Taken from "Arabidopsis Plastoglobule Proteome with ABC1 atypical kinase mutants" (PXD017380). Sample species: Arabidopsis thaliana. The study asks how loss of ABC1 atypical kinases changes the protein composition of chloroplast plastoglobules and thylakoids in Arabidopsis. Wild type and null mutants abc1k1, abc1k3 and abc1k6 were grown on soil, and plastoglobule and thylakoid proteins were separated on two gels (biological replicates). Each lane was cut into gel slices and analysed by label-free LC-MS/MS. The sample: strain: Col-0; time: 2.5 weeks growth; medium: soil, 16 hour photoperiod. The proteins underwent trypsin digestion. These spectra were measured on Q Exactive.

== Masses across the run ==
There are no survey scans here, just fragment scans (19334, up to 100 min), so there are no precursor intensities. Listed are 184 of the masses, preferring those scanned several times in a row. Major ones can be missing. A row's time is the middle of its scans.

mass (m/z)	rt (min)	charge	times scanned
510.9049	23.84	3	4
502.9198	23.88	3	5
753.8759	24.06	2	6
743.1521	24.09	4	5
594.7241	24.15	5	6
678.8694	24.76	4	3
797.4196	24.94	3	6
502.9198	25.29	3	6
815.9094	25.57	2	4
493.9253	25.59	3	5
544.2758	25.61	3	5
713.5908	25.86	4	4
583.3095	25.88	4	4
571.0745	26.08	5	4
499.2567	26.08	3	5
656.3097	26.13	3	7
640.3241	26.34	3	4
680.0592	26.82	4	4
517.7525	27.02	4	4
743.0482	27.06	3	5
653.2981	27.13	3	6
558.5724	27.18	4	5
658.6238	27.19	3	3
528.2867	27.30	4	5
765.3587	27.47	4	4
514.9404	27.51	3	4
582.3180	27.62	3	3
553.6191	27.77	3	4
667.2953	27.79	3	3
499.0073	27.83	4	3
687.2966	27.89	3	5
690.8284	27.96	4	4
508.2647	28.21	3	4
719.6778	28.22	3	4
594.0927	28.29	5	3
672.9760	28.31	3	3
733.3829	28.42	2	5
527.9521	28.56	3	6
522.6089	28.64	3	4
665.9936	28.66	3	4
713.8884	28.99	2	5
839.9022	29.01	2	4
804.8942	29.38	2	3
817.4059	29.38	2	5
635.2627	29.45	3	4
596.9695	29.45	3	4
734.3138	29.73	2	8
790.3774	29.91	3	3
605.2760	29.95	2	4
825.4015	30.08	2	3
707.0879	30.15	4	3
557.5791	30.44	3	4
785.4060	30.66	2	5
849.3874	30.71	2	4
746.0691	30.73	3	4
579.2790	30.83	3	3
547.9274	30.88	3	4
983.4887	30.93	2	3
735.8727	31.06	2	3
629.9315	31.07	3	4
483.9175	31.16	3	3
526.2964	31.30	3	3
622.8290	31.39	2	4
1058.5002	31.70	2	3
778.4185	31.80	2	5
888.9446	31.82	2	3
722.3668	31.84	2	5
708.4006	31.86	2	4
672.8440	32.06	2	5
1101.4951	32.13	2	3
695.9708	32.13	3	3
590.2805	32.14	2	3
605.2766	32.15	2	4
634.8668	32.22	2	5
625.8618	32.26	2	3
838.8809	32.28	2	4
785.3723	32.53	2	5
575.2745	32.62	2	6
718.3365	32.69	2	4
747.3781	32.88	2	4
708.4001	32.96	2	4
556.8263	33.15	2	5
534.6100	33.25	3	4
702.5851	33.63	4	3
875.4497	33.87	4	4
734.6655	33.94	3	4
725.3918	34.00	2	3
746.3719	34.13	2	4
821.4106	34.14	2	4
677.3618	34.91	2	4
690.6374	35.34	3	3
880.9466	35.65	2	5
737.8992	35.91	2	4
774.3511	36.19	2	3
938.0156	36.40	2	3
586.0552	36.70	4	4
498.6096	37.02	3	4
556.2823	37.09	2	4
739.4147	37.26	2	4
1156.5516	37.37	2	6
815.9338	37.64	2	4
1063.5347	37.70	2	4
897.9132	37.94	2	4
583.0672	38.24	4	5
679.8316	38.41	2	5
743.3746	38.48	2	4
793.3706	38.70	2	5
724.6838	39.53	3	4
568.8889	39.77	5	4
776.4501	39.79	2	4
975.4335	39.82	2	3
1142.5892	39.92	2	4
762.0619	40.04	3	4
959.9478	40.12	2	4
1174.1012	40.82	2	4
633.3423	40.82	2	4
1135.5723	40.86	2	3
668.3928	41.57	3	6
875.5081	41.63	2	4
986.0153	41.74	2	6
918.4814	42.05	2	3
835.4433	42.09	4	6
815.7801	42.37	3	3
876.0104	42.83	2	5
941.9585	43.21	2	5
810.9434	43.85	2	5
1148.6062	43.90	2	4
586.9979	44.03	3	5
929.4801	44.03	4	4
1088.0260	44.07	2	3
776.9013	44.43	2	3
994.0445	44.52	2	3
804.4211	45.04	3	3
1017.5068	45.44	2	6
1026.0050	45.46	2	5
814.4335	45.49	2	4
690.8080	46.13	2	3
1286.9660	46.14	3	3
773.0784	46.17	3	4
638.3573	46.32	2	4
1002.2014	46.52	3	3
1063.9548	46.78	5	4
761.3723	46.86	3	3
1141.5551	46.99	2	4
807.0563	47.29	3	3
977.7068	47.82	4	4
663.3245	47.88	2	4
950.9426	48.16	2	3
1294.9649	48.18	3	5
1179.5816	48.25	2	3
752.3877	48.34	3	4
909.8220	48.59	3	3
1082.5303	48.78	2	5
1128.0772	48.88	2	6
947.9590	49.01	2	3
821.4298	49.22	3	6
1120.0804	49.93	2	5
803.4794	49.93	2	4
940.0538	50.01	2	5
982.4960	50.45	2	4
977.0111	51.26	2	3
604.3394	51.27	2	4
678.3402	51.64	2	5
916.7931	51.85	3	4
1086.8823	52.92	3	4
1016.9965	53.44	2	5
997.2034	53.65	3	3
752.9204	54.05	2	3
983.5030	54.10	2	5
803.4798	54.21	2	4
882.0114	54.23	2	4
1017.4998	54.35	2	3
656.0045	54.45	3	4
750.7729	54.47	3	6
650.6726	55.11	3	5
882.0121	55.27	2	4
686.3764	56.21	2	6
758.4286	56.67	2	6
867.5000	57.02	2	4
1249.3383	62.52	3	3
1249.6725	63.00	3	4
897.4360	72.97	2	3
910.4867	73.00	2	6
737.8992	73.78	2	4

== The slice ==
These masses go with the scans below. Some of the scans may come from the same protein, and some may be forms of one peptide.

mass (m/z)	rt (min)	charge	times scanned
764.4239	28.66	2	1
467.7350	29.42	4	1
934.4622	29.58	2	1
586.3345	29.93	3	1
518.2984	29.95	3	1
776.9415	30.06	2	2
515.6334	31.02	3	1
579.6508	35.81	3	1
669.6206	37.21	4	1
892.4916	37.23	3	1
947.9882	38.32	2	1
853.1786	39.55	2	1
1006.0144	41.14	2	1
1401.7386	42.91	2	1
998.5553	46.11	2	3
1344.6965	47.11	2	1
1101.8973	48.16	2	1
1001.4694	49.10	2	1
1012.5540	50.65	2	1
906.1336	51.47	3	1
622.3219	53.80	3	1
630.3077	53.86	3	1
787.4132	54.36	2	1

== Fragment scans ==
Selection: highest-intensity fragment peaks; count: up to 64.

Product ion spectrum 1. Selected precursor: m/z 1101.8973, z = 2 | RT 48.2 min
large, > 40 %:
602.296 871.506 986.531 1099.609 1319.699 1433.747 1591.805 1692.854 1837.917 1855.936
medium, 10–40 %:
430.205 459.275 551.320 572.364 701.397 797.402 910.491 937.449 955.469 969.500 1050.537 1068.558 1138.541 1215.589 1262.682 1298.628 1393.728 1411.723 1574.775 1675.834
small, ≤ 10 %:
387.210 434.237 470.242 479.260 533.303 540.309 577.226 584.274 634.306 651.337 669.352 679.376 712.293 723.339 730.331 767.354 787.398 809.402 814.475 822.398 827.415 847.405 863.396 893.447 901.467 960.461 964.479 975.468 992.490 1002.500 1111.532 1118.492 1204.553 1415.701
Peak labels: none made
Best match: none found

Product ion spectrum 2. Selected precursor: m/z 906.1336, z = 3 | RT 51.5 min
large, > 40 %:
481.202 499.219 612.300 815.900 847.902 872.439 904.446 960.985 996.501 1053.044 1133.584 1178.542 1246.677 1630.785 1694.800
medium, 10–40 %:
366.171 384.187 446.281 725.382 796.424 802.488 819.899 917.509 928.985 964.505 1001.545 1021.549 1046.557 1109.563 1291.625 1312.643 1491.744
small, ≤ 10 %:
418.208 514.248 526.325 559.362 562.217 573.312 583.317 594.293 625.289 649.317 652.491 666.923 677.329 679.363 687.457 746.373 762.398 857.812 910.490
Peak labels: 366.171 b3-H2O, 384.187 b3, 481.202 b4-H2O, 499.219 b4, 559.362 y5, 594.293 b5-H2O, 612.300 b5, 679.363 y12-H2O^2, 687.457 y6, 725.382 b6, 796.424 b7, 802.488 y7, 815.900 y15-CH4SO^2, 847.902 y15^2, 904.446 y16^2, 917.509 y8, 928.985 y17-CH4SO^2, 960.985 y17^2, 964.505 y18-CH4SO^2, 996.501 y18^2, 1046.557 y9, 1053.044 y19^2, 1133.584 y10, 1246.677 y11, 1694.800 y15
Best match: (fo)-NLQDIIAILGM(ox)DELSEDDKLTVAR
Confidence: 80%
Could also be: anything else (20%)
From: ATP synthase subunit beta-1, mitochondrial (At5g08670, P83483) (or a close relative), if the peptide is right

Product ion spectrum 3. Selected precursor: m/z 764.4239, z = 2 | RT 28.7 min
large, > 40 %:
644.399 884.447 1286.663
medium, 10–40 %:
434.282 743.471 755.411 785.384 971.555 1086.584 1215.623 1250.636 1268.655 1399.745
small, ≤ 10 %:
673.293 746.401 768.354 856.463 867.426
Peak labels: 644.399 y6, 743.471 y7, 768.354 b7-NH3, 785.384 b7, 867.426 b8-NH3, 884.447 b8, 971.555 y9, 1086.584 y10, 1215.623 y11, 1250.636 b12-H2O, 1268.655 b12, 1286.663 y12, 1399.745 y13
Best match: KLAEDNNVPLSSIK
Confidence: 99%
From: Dihydrolipoyllysine-residue acetyltransferase component 2 of pyruvate dehydrogenase complex, mitochondrial (At3g13930, Q8RWN9)

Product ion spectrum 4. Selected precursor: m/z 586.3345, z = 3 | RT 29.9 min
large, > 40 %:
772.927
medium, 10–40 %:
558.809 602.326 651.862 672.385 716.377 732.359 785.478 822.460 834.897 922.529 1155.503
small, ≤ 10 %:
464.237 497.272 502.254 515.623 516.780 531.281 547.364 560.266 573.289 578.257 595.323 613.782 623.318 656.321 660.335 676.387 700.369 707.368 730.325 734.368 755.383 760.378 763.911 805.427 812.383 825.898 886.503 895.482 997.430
Peak labels: 502.254 internal H(cam)HLG, 515.623 y13^3, 558.809 y9^2, 602.326 y10^2, 651.862 y11^2, 672.385 y6, 716.377 y12^2, 772.927 y13^2, 822.460 y14^2, 922.529 y8
Best match: LVLEVSH(cam)HLGQNVVR
Confidence: 70%
Could also be: anything else (30%)
From: ATP synthase subunit beta-1, mitochondrial (At5g08670, P83483) (or a close relative), if the peptide is right

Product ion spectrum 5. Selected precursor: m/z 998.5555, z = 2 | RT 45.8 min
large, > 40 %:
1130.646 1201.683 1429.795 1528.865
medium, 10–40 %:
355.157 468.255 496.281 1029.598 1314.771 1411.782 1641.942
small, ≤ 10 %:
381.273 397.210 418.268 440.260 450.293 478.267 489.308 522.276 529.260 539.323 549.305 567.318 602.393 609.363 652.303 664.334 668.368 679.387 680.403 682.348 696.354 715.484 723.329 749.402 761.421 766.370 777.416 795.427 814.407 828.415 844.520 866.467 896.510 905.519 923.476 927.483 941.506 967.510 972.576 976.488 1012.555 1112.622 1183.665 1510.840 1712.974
Peak labels: 355.157 b4, 418.268 y4, 489.308 y5, 496.281 internal PALVD, 539.323 a6, 549.305 b6-H2O, 567.318 b6, 602.393 y6, 609.363 internal PALVDL, 664.334 b7-H2O, 682.348 b7, 715.484 y7, 777.416 b8-H2O, 795.427 b8, 844.520 y8, 866.467 b9, 896.510 y18-H2O^2, 905.519 y18^2, 967.510 b10, 972.576 y9, 1012.555 y10-NH3, 1029.598 y10, 1112.622 y11-H2O, 1130.646 y11, 1183.665 y12-H2O, 1201.683 y12, 1314.771 y13, 1411.782 y14-H2O, 1429.795 y14, 1510.840 y15-H2O, 1528.865 y15, 1641.942 y16, 1712.974 y17
Best match: DAPALVDLATGQEILATGIK
Confidence: 99%
From: ATP synthase subunit beta-1, mitochondrial (At5g08670, P83483) (or a close relative)

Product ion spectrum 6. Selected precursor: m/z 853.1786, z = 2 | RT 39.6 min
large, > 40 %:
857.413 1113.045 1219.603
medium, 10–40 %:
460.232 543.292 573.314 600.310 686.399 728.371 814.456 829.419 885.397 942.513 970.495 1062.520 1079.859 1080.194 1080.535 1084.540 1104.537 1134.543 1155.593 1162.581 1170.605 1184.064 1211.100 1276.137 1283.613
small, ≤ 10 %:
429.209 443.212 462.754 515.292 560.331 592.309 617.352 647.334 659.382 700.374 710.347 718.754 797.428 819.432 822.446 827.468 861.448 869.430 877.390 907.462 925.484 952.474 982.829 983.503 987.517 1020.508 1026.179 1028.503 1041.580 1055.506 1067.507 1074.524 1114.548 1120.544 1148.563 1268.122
Peak labels: none made
Best match: no peptide assigned

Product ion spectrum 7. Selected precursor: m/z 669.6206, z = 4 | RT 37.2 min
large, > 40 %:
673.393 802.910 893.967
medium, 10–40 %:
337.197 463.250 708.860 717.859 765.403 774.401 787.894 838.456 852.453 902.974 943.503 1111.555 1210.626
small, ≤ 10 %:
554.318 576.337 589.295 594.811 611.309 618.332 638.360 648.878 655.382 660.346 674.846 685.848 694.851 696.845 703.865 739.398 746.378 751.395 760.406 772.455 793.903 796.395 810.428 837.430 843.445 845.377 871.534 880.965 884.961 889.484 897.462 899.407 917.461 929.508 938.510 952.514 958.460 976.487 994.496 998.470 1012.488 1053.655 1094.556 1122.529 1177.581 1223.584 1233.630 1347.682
Peak labels: 337.197 y6^2, 463.250 y4, 554.318 b5, 576.337 y5, 655.382 y6-H2O, 673.393 y6, 708.860 b14-H2O^2, 717.859 b14^2, 739.398 b7, 765.403 b15-H2O^2, 772.455 y7, 774.401 b15^2, 793.903 b16-H2O^2, 802.910 b16^2, 810.428 b8, 843.445 b17-H2O^2, 852.453 b17^2, 871.534 y8, 893.967 b18-H2O^2, 897.462 b9, 902.974 b18^2, 943.503 b19-H2O^2, 952.514 b19^2, 1012.488 b10, 1111.555 b11, 1210.626 b12, 1347.682 b13
Best match: IVGFHGQASDVVHSIGVTVVPITNTK
Confidence: 99%
From: Jacalin-related lectin 23 (JAL23, O80948)

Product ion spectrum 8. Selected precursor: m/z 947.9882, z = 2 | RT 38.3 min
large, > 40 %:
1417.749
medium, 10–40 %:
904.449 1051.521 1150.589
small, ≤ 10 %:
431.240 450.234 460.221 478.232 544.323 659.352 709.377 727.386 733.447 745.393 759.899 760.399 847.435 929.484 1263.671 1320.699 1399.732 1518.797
Peak labels: 431.240 y3, 450.234 a5, 460.221 b5-H2O, 478.232 b5, 544.323 y4, 659.352 y5, 709.377 y13^2, 727.386 b8-H2O, 745.393 b8, 759.899 y14^2, 760.399 y6, 847.435 y7, 904.449 y8, 1051.521 y9, 1150.589 y10, 1263.671 y11, 1320.699 y12, 1399.732 y13-H2O, 1417.749 y13, 1518.797 y14
Best match: GGVYTPGIVFGSTDIQQR
Confidence: 99%
From: Probable mitochondrial saccharopine dehydrogenase-like oxidoreductase At5g39410 (At5g39410, Q8LGI2)

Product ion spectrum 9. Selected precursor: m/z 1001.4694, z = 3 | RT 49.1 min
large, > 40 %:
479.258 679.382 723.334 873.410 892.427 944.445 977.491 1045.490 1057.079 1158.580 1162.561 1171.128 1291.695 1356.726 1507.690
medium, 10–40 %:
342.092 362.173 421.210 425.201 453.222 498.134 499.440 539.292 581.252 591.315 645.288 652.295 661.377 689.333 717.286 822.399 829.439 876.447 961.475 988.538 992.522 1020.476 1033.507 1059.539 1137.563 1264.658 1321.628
Peak labels: 362.173 b3, 425.201 y3, 645.288 y5, 873.410 y7, 944.445 y8, 1020.476 b9-H2O, 1045.490 y9, 1137.563 b10, 1158.580 y10, 1321.628 y11, 1507.690 y13
Best match: M(ox)TLLGTEEFVLEDGEYLTAIDGYYDK selected as M+1
Confidence: 90%
From: Jacalin-related lectin 23 (JAL23, O80948)

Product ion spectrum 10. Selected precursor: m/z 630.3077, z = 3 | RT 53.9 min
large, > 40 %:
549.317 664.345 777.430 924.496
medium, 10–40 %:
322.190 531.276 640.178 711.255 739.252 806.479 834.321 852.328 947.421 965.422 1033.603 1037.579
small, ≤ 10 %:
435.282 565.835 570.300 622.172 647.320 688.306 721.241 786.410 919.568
Peak labels: 322.190 y2, 549.317 y4, 622.172 b6-H2O, 640.178 b6, 647.320 y5-NH3, 664.345 y5, 711.255 a7, 721.241 b7-H2O, 739.252 b7, 777.430 y6, 834.321 b8-H2O, 852.328 b8, 924.496 y7, 947.421 b9-H2O, 965.422 b9, 1037.579 y8
Best match: DAEGQDVLLFIDNIFR plus an aluminium ion in place of three protons (+23.958 Da), site not determined
Confidence: 90%
From: ATP synthase subunit beta-1, mitochondrial (At5g08670, P83483) (or a close relative)

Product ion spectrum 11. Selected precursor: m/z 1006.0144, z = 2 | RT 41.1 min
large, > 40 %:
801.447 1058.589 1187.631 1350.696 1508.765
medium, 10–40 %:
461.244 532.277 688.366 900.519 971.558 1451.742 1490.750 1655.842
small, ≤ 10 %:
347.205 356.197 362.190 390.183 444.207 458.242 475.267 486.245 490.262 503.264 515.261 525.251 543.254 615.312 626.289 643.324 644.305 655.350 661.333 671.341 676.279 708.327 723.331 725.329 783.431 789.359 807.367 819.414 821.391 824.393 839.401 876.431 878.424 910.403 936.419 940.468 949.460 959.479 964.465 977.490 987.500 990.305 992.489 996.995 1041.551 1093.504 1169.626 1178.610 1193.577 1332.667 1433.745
Peak labels: 356.197 b4, 444.207 y4-NH3, 475.267 a5, 503.264 b5, 532.277 y5, 543.254 b6-NH3, 643.324 b7-H2O, 644.305 b7-NH3, 661.333 b7, 671.341 y7-NH3, 688.366 y7, 783.431 y8-H2O, 801.447 y8, 807.367 b8-NH3, 819.414 y16-H2O^2, 824.393 b8, 876.431 y17-H2O^2, 900.519 y9, 936.419 b9-NH3, 940.468 y19-H2O^2, 971.558 y10, 1058.589 y11, 1093.504 b11-H2O, 1169.626 y12-H2O, 1187.631 y12, 1350.696 y13, 1433.745 y14-H2O, 1451.742 y14, 1490.750 y15-H2O, 1508.765 y15, 1655.842 y16
Best match: IAGNFGTYESAVLGVANAEK
Confidence: 99%
From: Probable mitochondrial saccharopine dehydrogenase-like oxidoreductase At5g39410 (At5g39410, Q8LGI2)

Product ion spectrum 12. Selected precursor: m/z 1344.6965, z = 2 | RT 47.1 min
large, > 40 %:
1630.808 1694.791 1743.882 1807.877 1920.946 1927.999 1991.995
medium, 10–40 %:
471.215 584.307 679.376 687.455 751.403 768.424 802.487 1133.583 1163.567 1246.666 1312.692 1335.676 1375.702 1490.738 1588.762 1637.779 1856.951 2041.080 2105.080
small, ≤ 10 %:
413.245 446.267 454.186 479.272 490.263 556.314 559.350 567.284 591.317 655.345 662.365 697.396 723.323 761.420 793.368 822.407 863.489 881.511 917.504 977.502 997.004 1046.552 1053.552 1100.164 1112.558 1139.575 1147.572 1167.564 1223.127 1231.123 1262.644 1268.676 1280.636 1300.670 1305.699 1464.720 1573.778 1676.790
Peak labels: 446.267 y4, 454.186 b4-NH3, 471.215 b4, 559.350 y5, 567.284 b5-NH3, 584.307 b5, 679.376 b6-H2O, 687.455 y6, 697.396 b6, 751.403 b7-NH3, 768.424 b7, 802.487 y7, 863.489 b8-H2O, 881.511 b8, 917.504 y8, 1046.552 y9, 1133.583 y10, 1163.567 b21-H2O^2, 1231.123 y22^2, 1246.666 y11, 1312.692 p-CH4SO^2, 1335.676 p-H2O^2, 1375.702 y12, 1490.738 y13, 1573.778 y14-CH4SO, 1637.779 y14, 1676.790 y15-H2O, 1694.791 y15, 1743.882 y16-CH4SO, 1807.877 y16, 1856.951 y17-CH4SO, 1920.946 y17, 1927.999 y18-CH4SO, 1991.995 y18, 2041.080 y19-CH4SO, 2105.080 y19
Best match: NLQDIIAILGM(ox)DELSEDDKLTVAR
Confidence: 99%
From: ATP synthase subunit beta-1, mitochondrial (At5g08670, P83483) (or a close relative)

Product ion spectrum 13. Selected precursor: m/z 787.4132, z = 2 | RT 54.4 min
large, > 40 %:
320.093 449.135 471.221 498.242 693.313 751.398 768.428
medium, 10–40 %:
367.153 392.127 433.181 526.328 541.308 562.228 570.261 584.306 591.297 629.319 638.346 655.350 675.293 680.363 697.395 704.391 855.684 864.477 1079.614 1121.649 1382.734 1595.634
Compared with scan 12, this peptide measures about 1114.57 Da lighter. The peaks in common include scan 12's b4, b5, b6 and b7. Shifted by that mass: scan 12's y16 to 693.313 (y6 here).
Peak labels: 320.093 internal GM(ox)D, 449.135 internal GM(ox)DE, 471.221 b4, 584.306 b5, 629.319 y6-CH4SO, 680.363 b6-NH3, 693.313 y6, 697.395 b6, 751.398 b7-NH3, 768.428 b7, 864.477 b8-NH3
Best match: NLQDIIAILGM(ox)DEL
Confidence: 90%
From: ATP synthase subunit beta-1, mitochondrial (At5g08670, P83483) (or a close relative)

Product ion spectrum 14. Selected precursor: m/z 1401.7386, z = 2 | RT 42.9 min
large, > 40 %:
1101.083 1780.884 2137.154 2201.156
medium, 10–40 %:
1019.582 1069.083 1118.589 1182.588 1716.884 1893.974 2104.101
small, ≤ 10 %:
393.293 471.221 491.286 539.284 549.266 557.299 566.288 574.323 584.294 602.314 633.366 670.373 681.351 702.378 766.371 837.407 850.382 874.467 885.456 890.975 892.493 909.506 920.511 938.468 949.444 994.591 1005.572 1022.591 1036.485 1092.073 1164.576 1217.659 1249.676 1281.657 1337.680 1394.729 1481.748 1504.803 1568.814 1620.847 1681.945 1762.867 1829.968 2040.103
Peak labels: 471.221 b5-H2O, 491.286 y5, 574.323 a6, 584.294 b6-H2O, 602.314 b6, 633.366 internal PPLLPD, 681.351 b7-H2O, 702.378 y7-CH4SO, 766.371 y7, 837.407 y8, 874.467 y9-CH4SO, 892.493 b9-NH3, 909.506 b9, 938.468 y9, 994.591 a10, 1005.572 b10-NH3, 1022.591 b10, 1069.083 y21-CH4SO^2, 1092.073 y21-H2O^2, 1101.083 y21^2, 1118.589 y11-CH4SO, 1164.576 y11-H2O, 1182.588 y11, 1217.659 b12-NH3, 1281.657 y12, 1394.729 y13, 1481.748 y14, 1504.803 b15-NH3, 1568.814 y15, 1716.884 y17-CH4SO, 1762.867 y17-H2O, 1780.884 y17, 1829.968 y18-CH4SO, 1893.974 y18, 2040.103 y20-CH4SO, 2104.101 y20, 2137.154 y21-CH4SO, 2201.156 y21
Best match: ATTTNLPPLLPDSSIVPFTAM(ox)QSAVSK
Confidence: 99%
From: Dihydrolipoyllysine-residue acetyltransferase component 4 of pyruvate dehydrogenase complex, chloroplastic (LTA2, Q9SQI8)

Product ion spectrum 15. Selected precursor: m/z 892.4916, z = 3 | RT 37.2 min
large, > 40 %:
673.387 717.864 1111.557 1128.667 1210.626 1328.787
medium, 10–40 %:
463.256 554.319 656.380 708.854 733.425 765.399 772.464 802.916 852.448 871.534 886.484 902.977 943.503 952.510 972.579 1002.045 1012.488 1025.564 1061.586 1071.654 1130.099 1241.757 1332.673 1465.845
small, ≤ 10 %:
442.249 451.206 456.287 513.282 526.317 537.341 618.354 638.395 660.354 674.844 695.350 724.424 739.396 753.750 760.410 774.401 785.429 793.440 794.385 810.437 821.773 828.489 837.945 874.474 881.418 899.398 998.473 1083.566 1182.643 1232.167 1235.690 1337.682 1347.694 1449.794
The same neutral mass as scan 7, in a different charge state and at about the same time. Recurring here: scan 7's b16^2, b17^2, b18^2, b19^2, y4, y6, y7 and y8.
Peak labels: 463.256 y4, 526.317 a5, 554.319 b5, 656.380 y13-NH3^2, 673.387 y6, 708.854 b14-H2O^2, 717.864 b14^2, 724.424 y14-H2O^2, 733.425 y14^2, 739.396 b7, 765.399 b15-H2O^2, 772.464 y7, 774.401 b15^2, 802.916 b16^2, 810.437 b8, 821.773 y24^3, 852.448 b17^2, 871.534 y8, 886.484 p-H2O^3, 902.977 b18^2, 943.503 b19-H2O^2, 952.510 b19^2, 972.579 y9, 1002.045 b20^2, 1012.488 b10, 1061.586 y21^2, 1071.654 y10, 1083.566 a11, 1111.557 b11, 1128.667 y11, 1130.099 y22^2, 1210.626 b12, 1232.167 y24^2, 1241.757 y12, 1328.787 y13, 1347.694 b13, 1465.845 y14
Best match: IVGFHGQASDVVHSIGVTVVPITNTK
Confidence: 99%
From: Jacalin-related lectin 23 (JAL23, O80948)

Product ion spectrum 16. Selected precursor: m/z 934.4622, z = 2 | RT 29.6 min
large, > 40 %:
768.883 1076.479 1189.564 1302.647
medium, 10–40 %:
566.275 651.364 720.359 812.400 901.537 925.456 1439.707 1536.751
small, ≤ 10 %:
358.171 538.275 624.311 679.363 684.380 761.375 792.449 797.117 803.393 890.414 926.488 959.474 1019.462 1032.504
Peak labels: 566.275 b5, 624.311 y5, 651.364 a6, 679.363 b6, 720.359 y12^2, 761.375 y6, 768.883 y13^2, 792.449 b7, 803.393 y14-H2O^2, 812.400 y14^2, 890.414 y7, 925.456 p-H2O^2, 1019.462 y8, 1076.479 y9, 1189.564 y10, 1302.647 y11, 1439.707 y12, 1536.751 y13
Best match: MLSPHILGEEHYNTAR
Confidence: 99%
From: ATP synthase subunit beta-1, mitochondrial (At5g08670, P83483) (or a close relative)

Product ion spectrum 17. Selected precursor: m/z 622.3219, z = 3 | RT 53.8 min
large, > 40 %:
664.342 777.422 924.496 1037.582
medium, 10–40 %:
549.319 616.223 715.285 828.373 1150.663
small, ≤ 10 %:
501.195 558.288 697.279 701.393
Compared with scan 10, this peptide measures about 23.96 Da lighter. Shared peaks include scan 10's y4, y5, y6, y7 and y8. Moved by the same mass: that scan's b6 to 616.223, b7 to 715.285, b8 to 828.373.
Peak labels: 501.195 b5, 549.319 y4, 616.223 b6, 664.342 y5, 697.279 b7-H2O, 715.285 b7, 777.422 y6, 828.373 b8, 924.496 y7, 1037.582 y8, 1150.663 y9
Best match: DAEGQDVLLFIDNIFR
Confidence: 99%
From: ATP synthase subunit beta-1, mitochondrial (At5g08670, P83483) (or a close relative)

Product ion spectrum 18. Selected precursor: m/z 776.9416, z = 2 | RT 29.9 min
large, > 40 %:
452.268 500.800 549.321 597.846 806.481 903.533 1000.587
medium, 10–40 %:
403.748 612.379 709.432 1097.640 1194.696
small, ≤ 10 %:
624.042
Peak labels: 403.748 y8^2, 452.268 y9^2, 500.800 y10^2, 549.321 y11^2, 597.846 y12^2, 612.379 y6, 709.432 y7, 806.481 y8, 903.533 y9, 1000.587 y10, 1097.640 y11, 1194.696 y12
Best match: SSIAPPPPPPPPVTAK
Confidence: 90%
From: Dihydrolipoyllysine-residue acetyltransferase component 4 of pyruvate dehydrogenase complex, chloroplastic (LTA2, Q9SQI8)

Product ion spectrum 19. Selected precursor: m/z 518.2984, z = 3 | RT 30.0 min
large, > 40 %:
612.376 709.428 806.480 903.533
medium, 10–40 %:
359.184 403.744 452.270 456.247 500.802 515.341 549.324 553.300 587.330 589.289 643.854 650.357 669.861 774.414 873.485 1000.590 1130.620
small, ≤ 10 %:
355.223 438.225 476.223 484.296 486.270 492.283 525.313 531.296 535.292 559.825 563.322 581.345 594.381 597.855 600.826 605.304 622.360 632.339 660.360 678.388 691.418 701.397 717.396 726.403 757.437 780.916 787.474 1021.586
The same neutral mass as scan 18, in a different charge state and at about the same time. Shared peaks include that scan's y8, y8^2, y9, y9^2, y10, y10^2, y11^2 and y12^2.
Peak labels: 403.744 y8^2, 452.270 y9^2, 456.247 b5, 486.270 internal PPPPP, 492.283 y10-NH3^2, 500.802 y10^2, 535.292 b6-H2O, 549.324 y11^2, 553.300 b6, 563.322 internal PPPVTA, 597.855 y12^2, 612.376 y6, 622.360 a7, 632.339 b7-H2O, 650.357 b7, 691.418 y7-H2O, 709.428 y7, 806.480 y8, 903.533 y9, 1000.590 y10
Best match: SSIAPPPPPPPPVTAK
Confidence: 90%
From: Dihydrolipoyllysine-residue acetyltransferase component 4 of pyruvate dehydrogenase complex, chloroplastic (LTA2, Q9SQI8)

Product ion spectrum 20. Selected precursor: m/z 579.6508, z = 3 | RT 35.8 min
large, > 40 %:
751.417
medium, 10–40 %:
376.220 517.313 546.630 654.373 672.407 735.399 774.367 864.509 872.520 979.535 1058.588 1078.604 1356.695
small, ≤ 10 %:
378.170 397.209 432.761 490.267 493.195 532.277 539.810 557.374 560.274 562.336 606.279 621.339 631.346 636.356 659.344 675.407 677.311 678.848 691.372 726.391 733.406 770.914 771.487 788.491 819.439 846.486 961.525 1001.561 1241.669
Peak labels: 376.220 y6^2, 378.170 internal DYV, 397.209 internal PALD, 432.761 y7^2, 490.267 y8^2, 493.195 internal DYVD, 517.313 y4, 539.810 y9^2, 546.630 y14^3, 560.274 internal PALDY, 621.339 y10^2, 631.346 a6, 636.356 y5-H2O, 654.373 y5, 659.344 b6, 678.848 y11^2, 726.391 y12-H2O^2, 733.406 y6-H2O, 735.399 y12^2, 751.417 y6, 770.914 y13^2, 819.439 y14^2, 864.509 y7, 961.525 y8-H2O, 979.535 y8, 1078.604 y9, 1241.669 y10, 1356.695 y11
Best match: VPALDYVDIPHTQIR
Confidence: 99%
From: Dihydrolipoyllysine-residue acetyltransferase component 2 of pyruvate dehydrogenase complex, mitochondrial (At3g13930, Q8RWN9)

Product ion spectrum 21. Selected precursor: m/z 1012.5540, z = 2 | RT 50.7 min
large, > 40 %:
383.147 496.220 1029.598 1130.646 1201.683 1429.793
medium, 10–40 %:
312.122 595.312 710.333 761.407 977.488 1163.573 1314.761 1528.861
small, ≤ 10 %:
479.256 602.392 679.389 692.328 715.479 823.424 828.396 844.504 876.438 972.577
Peak labels: 312.122 b3, 595.312 b6, 602.392 y6, 692.328 b7-H2O, 710.333 b7, 715.479 y7, 823.424 b8, 876.438 b9-H2O, 972.577 y9, 977.488 b10-H2O, 1029.598 y10, 1130.646 y11, 1163.573 b12-NH3, 1201.683 y12, 1314.761 y13, 1429.793 y14, 1528.861 y15
Best match: (fo)-DAPALVDLATGQEILATGIK
Confidence: 40%
Could also be: anything else (60%)
From: ATP synthase subunit beta-1, mitochondrial (At5g08670, P83483) (or a close relative), if the peptide is right

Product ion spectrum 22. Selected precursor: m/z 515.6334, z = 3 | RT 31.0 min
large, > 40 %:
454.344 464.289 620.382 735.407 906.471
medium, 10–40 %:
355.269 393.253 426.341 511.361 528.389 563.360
Peak labels: 355.269 b3, 393.253 y3, 454.344 b4, 464.289 y4, 511.361 b5, 563.360 y5, 620.382 y6, 735.407 y7, 906.471 y9
Best match: KILVGQGNDGVAFVK
Confidence: 99%
From: Jacalin-related lectin 23 (JAL23, O80948)

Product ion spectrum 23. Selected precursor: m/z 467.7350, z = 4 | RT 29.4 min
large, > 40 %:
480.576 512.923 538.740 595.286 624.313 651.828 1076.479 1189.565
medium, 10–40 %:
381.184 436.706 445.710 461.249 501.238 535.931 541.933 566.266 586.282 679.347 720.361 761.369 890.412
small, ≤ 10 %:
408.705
Same neutral mass as scan 16, in a different charge state and at about the same time. Shared peaks include scan 16's b5, b6, y5, y6, y7, y9, y10 and y12^2.
Peak labels: 381.184 y6^2, 436.706 y7-H2O^2, 445.710 y7^2, 461.249 y4, 480.576 y12^3, 512.923 y13^3, 538.740 y9^2, 541.933 y14^3, 566.266 b5, 586.282 y10-H2O^2, 595.286 y10^2, 624.313 y5, 651.828 y11^2, 679.347 b6, 720.361 y12^2, 761.369 y6, 890.412 y7, 1076.479 y9, 1189.565 y10
Best match: MLSPHILGEEHYNTAR
Confidence: 99%
From: ATP synthase subunit beta-1, mitochondrial (At5g08670, P83483) (or a close relative)

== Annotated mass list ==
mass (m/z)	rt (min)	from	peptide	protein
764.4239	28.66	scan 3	KLAEDNNVPLSSIK	At3g13930
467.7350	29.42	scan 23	MLSPHILGEEHYNTAR	At5g08670 (or a close relative)
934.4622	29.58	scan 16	MLSPHILGEEHYNTAR	At5g08670 (or a close relative)
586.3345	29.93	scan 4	LVLEVSH(cam)HLGQNVVR (uncertain)	At5g08670 (or a close relative), if the peptide is right
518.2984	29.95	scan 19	SSIAPPPPPPPPVTAK	LTA2
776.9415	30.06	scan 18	SSIAPPPPPPPPVTAK	LTA2
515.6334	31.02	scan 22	KILVGQGNDGVAFVK	JAL23
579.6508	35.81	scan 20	VPALDYVDIPHTQIR	At3g13930
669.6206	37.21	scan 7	IVGFHGQASDVVHSIGVTVVPITNTK	JAL23
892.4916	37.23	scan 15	IVGFHGQASDVVHSIGVTVVPITNTK	JAL23
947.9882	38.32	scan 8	GGVYTPGIVFGSTDIQQR	At5g39410
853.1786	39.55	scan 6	unknown	-
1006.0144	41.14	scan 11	IAGNFGTYESAVLGVANAEK	At5g39410
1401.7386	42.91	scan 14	ATTTNLPPLLPDSSIVPFTAM(ox)QSAVSK	LTA2
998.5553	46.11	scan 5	DAPALVDLATGQEILATGIK	At5g08670 (or a close relative)
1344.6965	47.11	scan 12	NLQDIIAILGM(ox)DELSEDDKLTVAR	At5g08670 (or a close relative)
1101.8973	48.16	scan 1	unknown	-
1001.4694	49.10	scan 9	M(ox)TLLGTEEFVLEDGEYLTAIDGYYDK selected as M+1	JAL23
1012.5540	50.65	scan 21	(fo)-DAPALVDLATGQEILATGIK (only a guess)	At5g08670 (or a close relative), if the peptide is right
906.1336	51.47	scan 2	(fo)-NLQDIIAILGM(ox)DELSEDDKLTVAR (uncertain)	At5g08670 (or a close relative), if the peptide is right
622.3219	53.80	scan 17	DAEGQDVLLFIDNIFR	At5g08670 (or a close relative)
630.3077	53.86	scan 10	DAEGQDVLLFIDNIFR, carrying an aluminium ion in place of three protons (+23.958 Da) at an undetermined site	At5g08670 (or a close relative)
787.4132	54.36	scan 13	NLQDIIAILGM(ox)DEL	At5g08670 (or a close relative)

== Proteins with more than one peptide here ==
- Scans 3 and 20: 2 peptides of Dihydrolipoyllysine-residue acetyltransferase component 2 of pyruvate dehydrogenase complex, mitochondrial (At3g13930, Q8RWN9). These scans cover residues 255-268 and 304-318 of its 539 residues.
- Scans 5, 10, 12, 13, 16, 17 and 23: 5 peptides of ATP synthase subunit beta-1, mitochondrial (At5g08670, P83483). These scans cover residues 194-213, 322-337, 434-449 and 460-483 of its 556 residues. Each could also come from a close relative. Scans 2, 4 and 21 may belong here too.
- Scans 7, 9, 15 and 22: 3 peptides of Jacalin-related lectin 23 (JAL23, O80948). These scans cover residues 336-350, 368-393 and 434-459 of its 459 residues.
- Scans 8 and 11: 2 peptides of Probable mitochondrial saccharopine dehydrogenase-like oxidoreductase At5g39410 (At5g39410, Q8LGI2). These scans cover residues 191-210 and 419-436 of its 454 residues.
- Scans 14, 18 and 19: 2 peptides of Dihydrolipoyllysine-residue acetyltransferase component 4 of pyruvate dehydrogenase complex, chloroplastic (LTA2, Q9SQI8). These scans cover residues 231-273 of its 480 residues.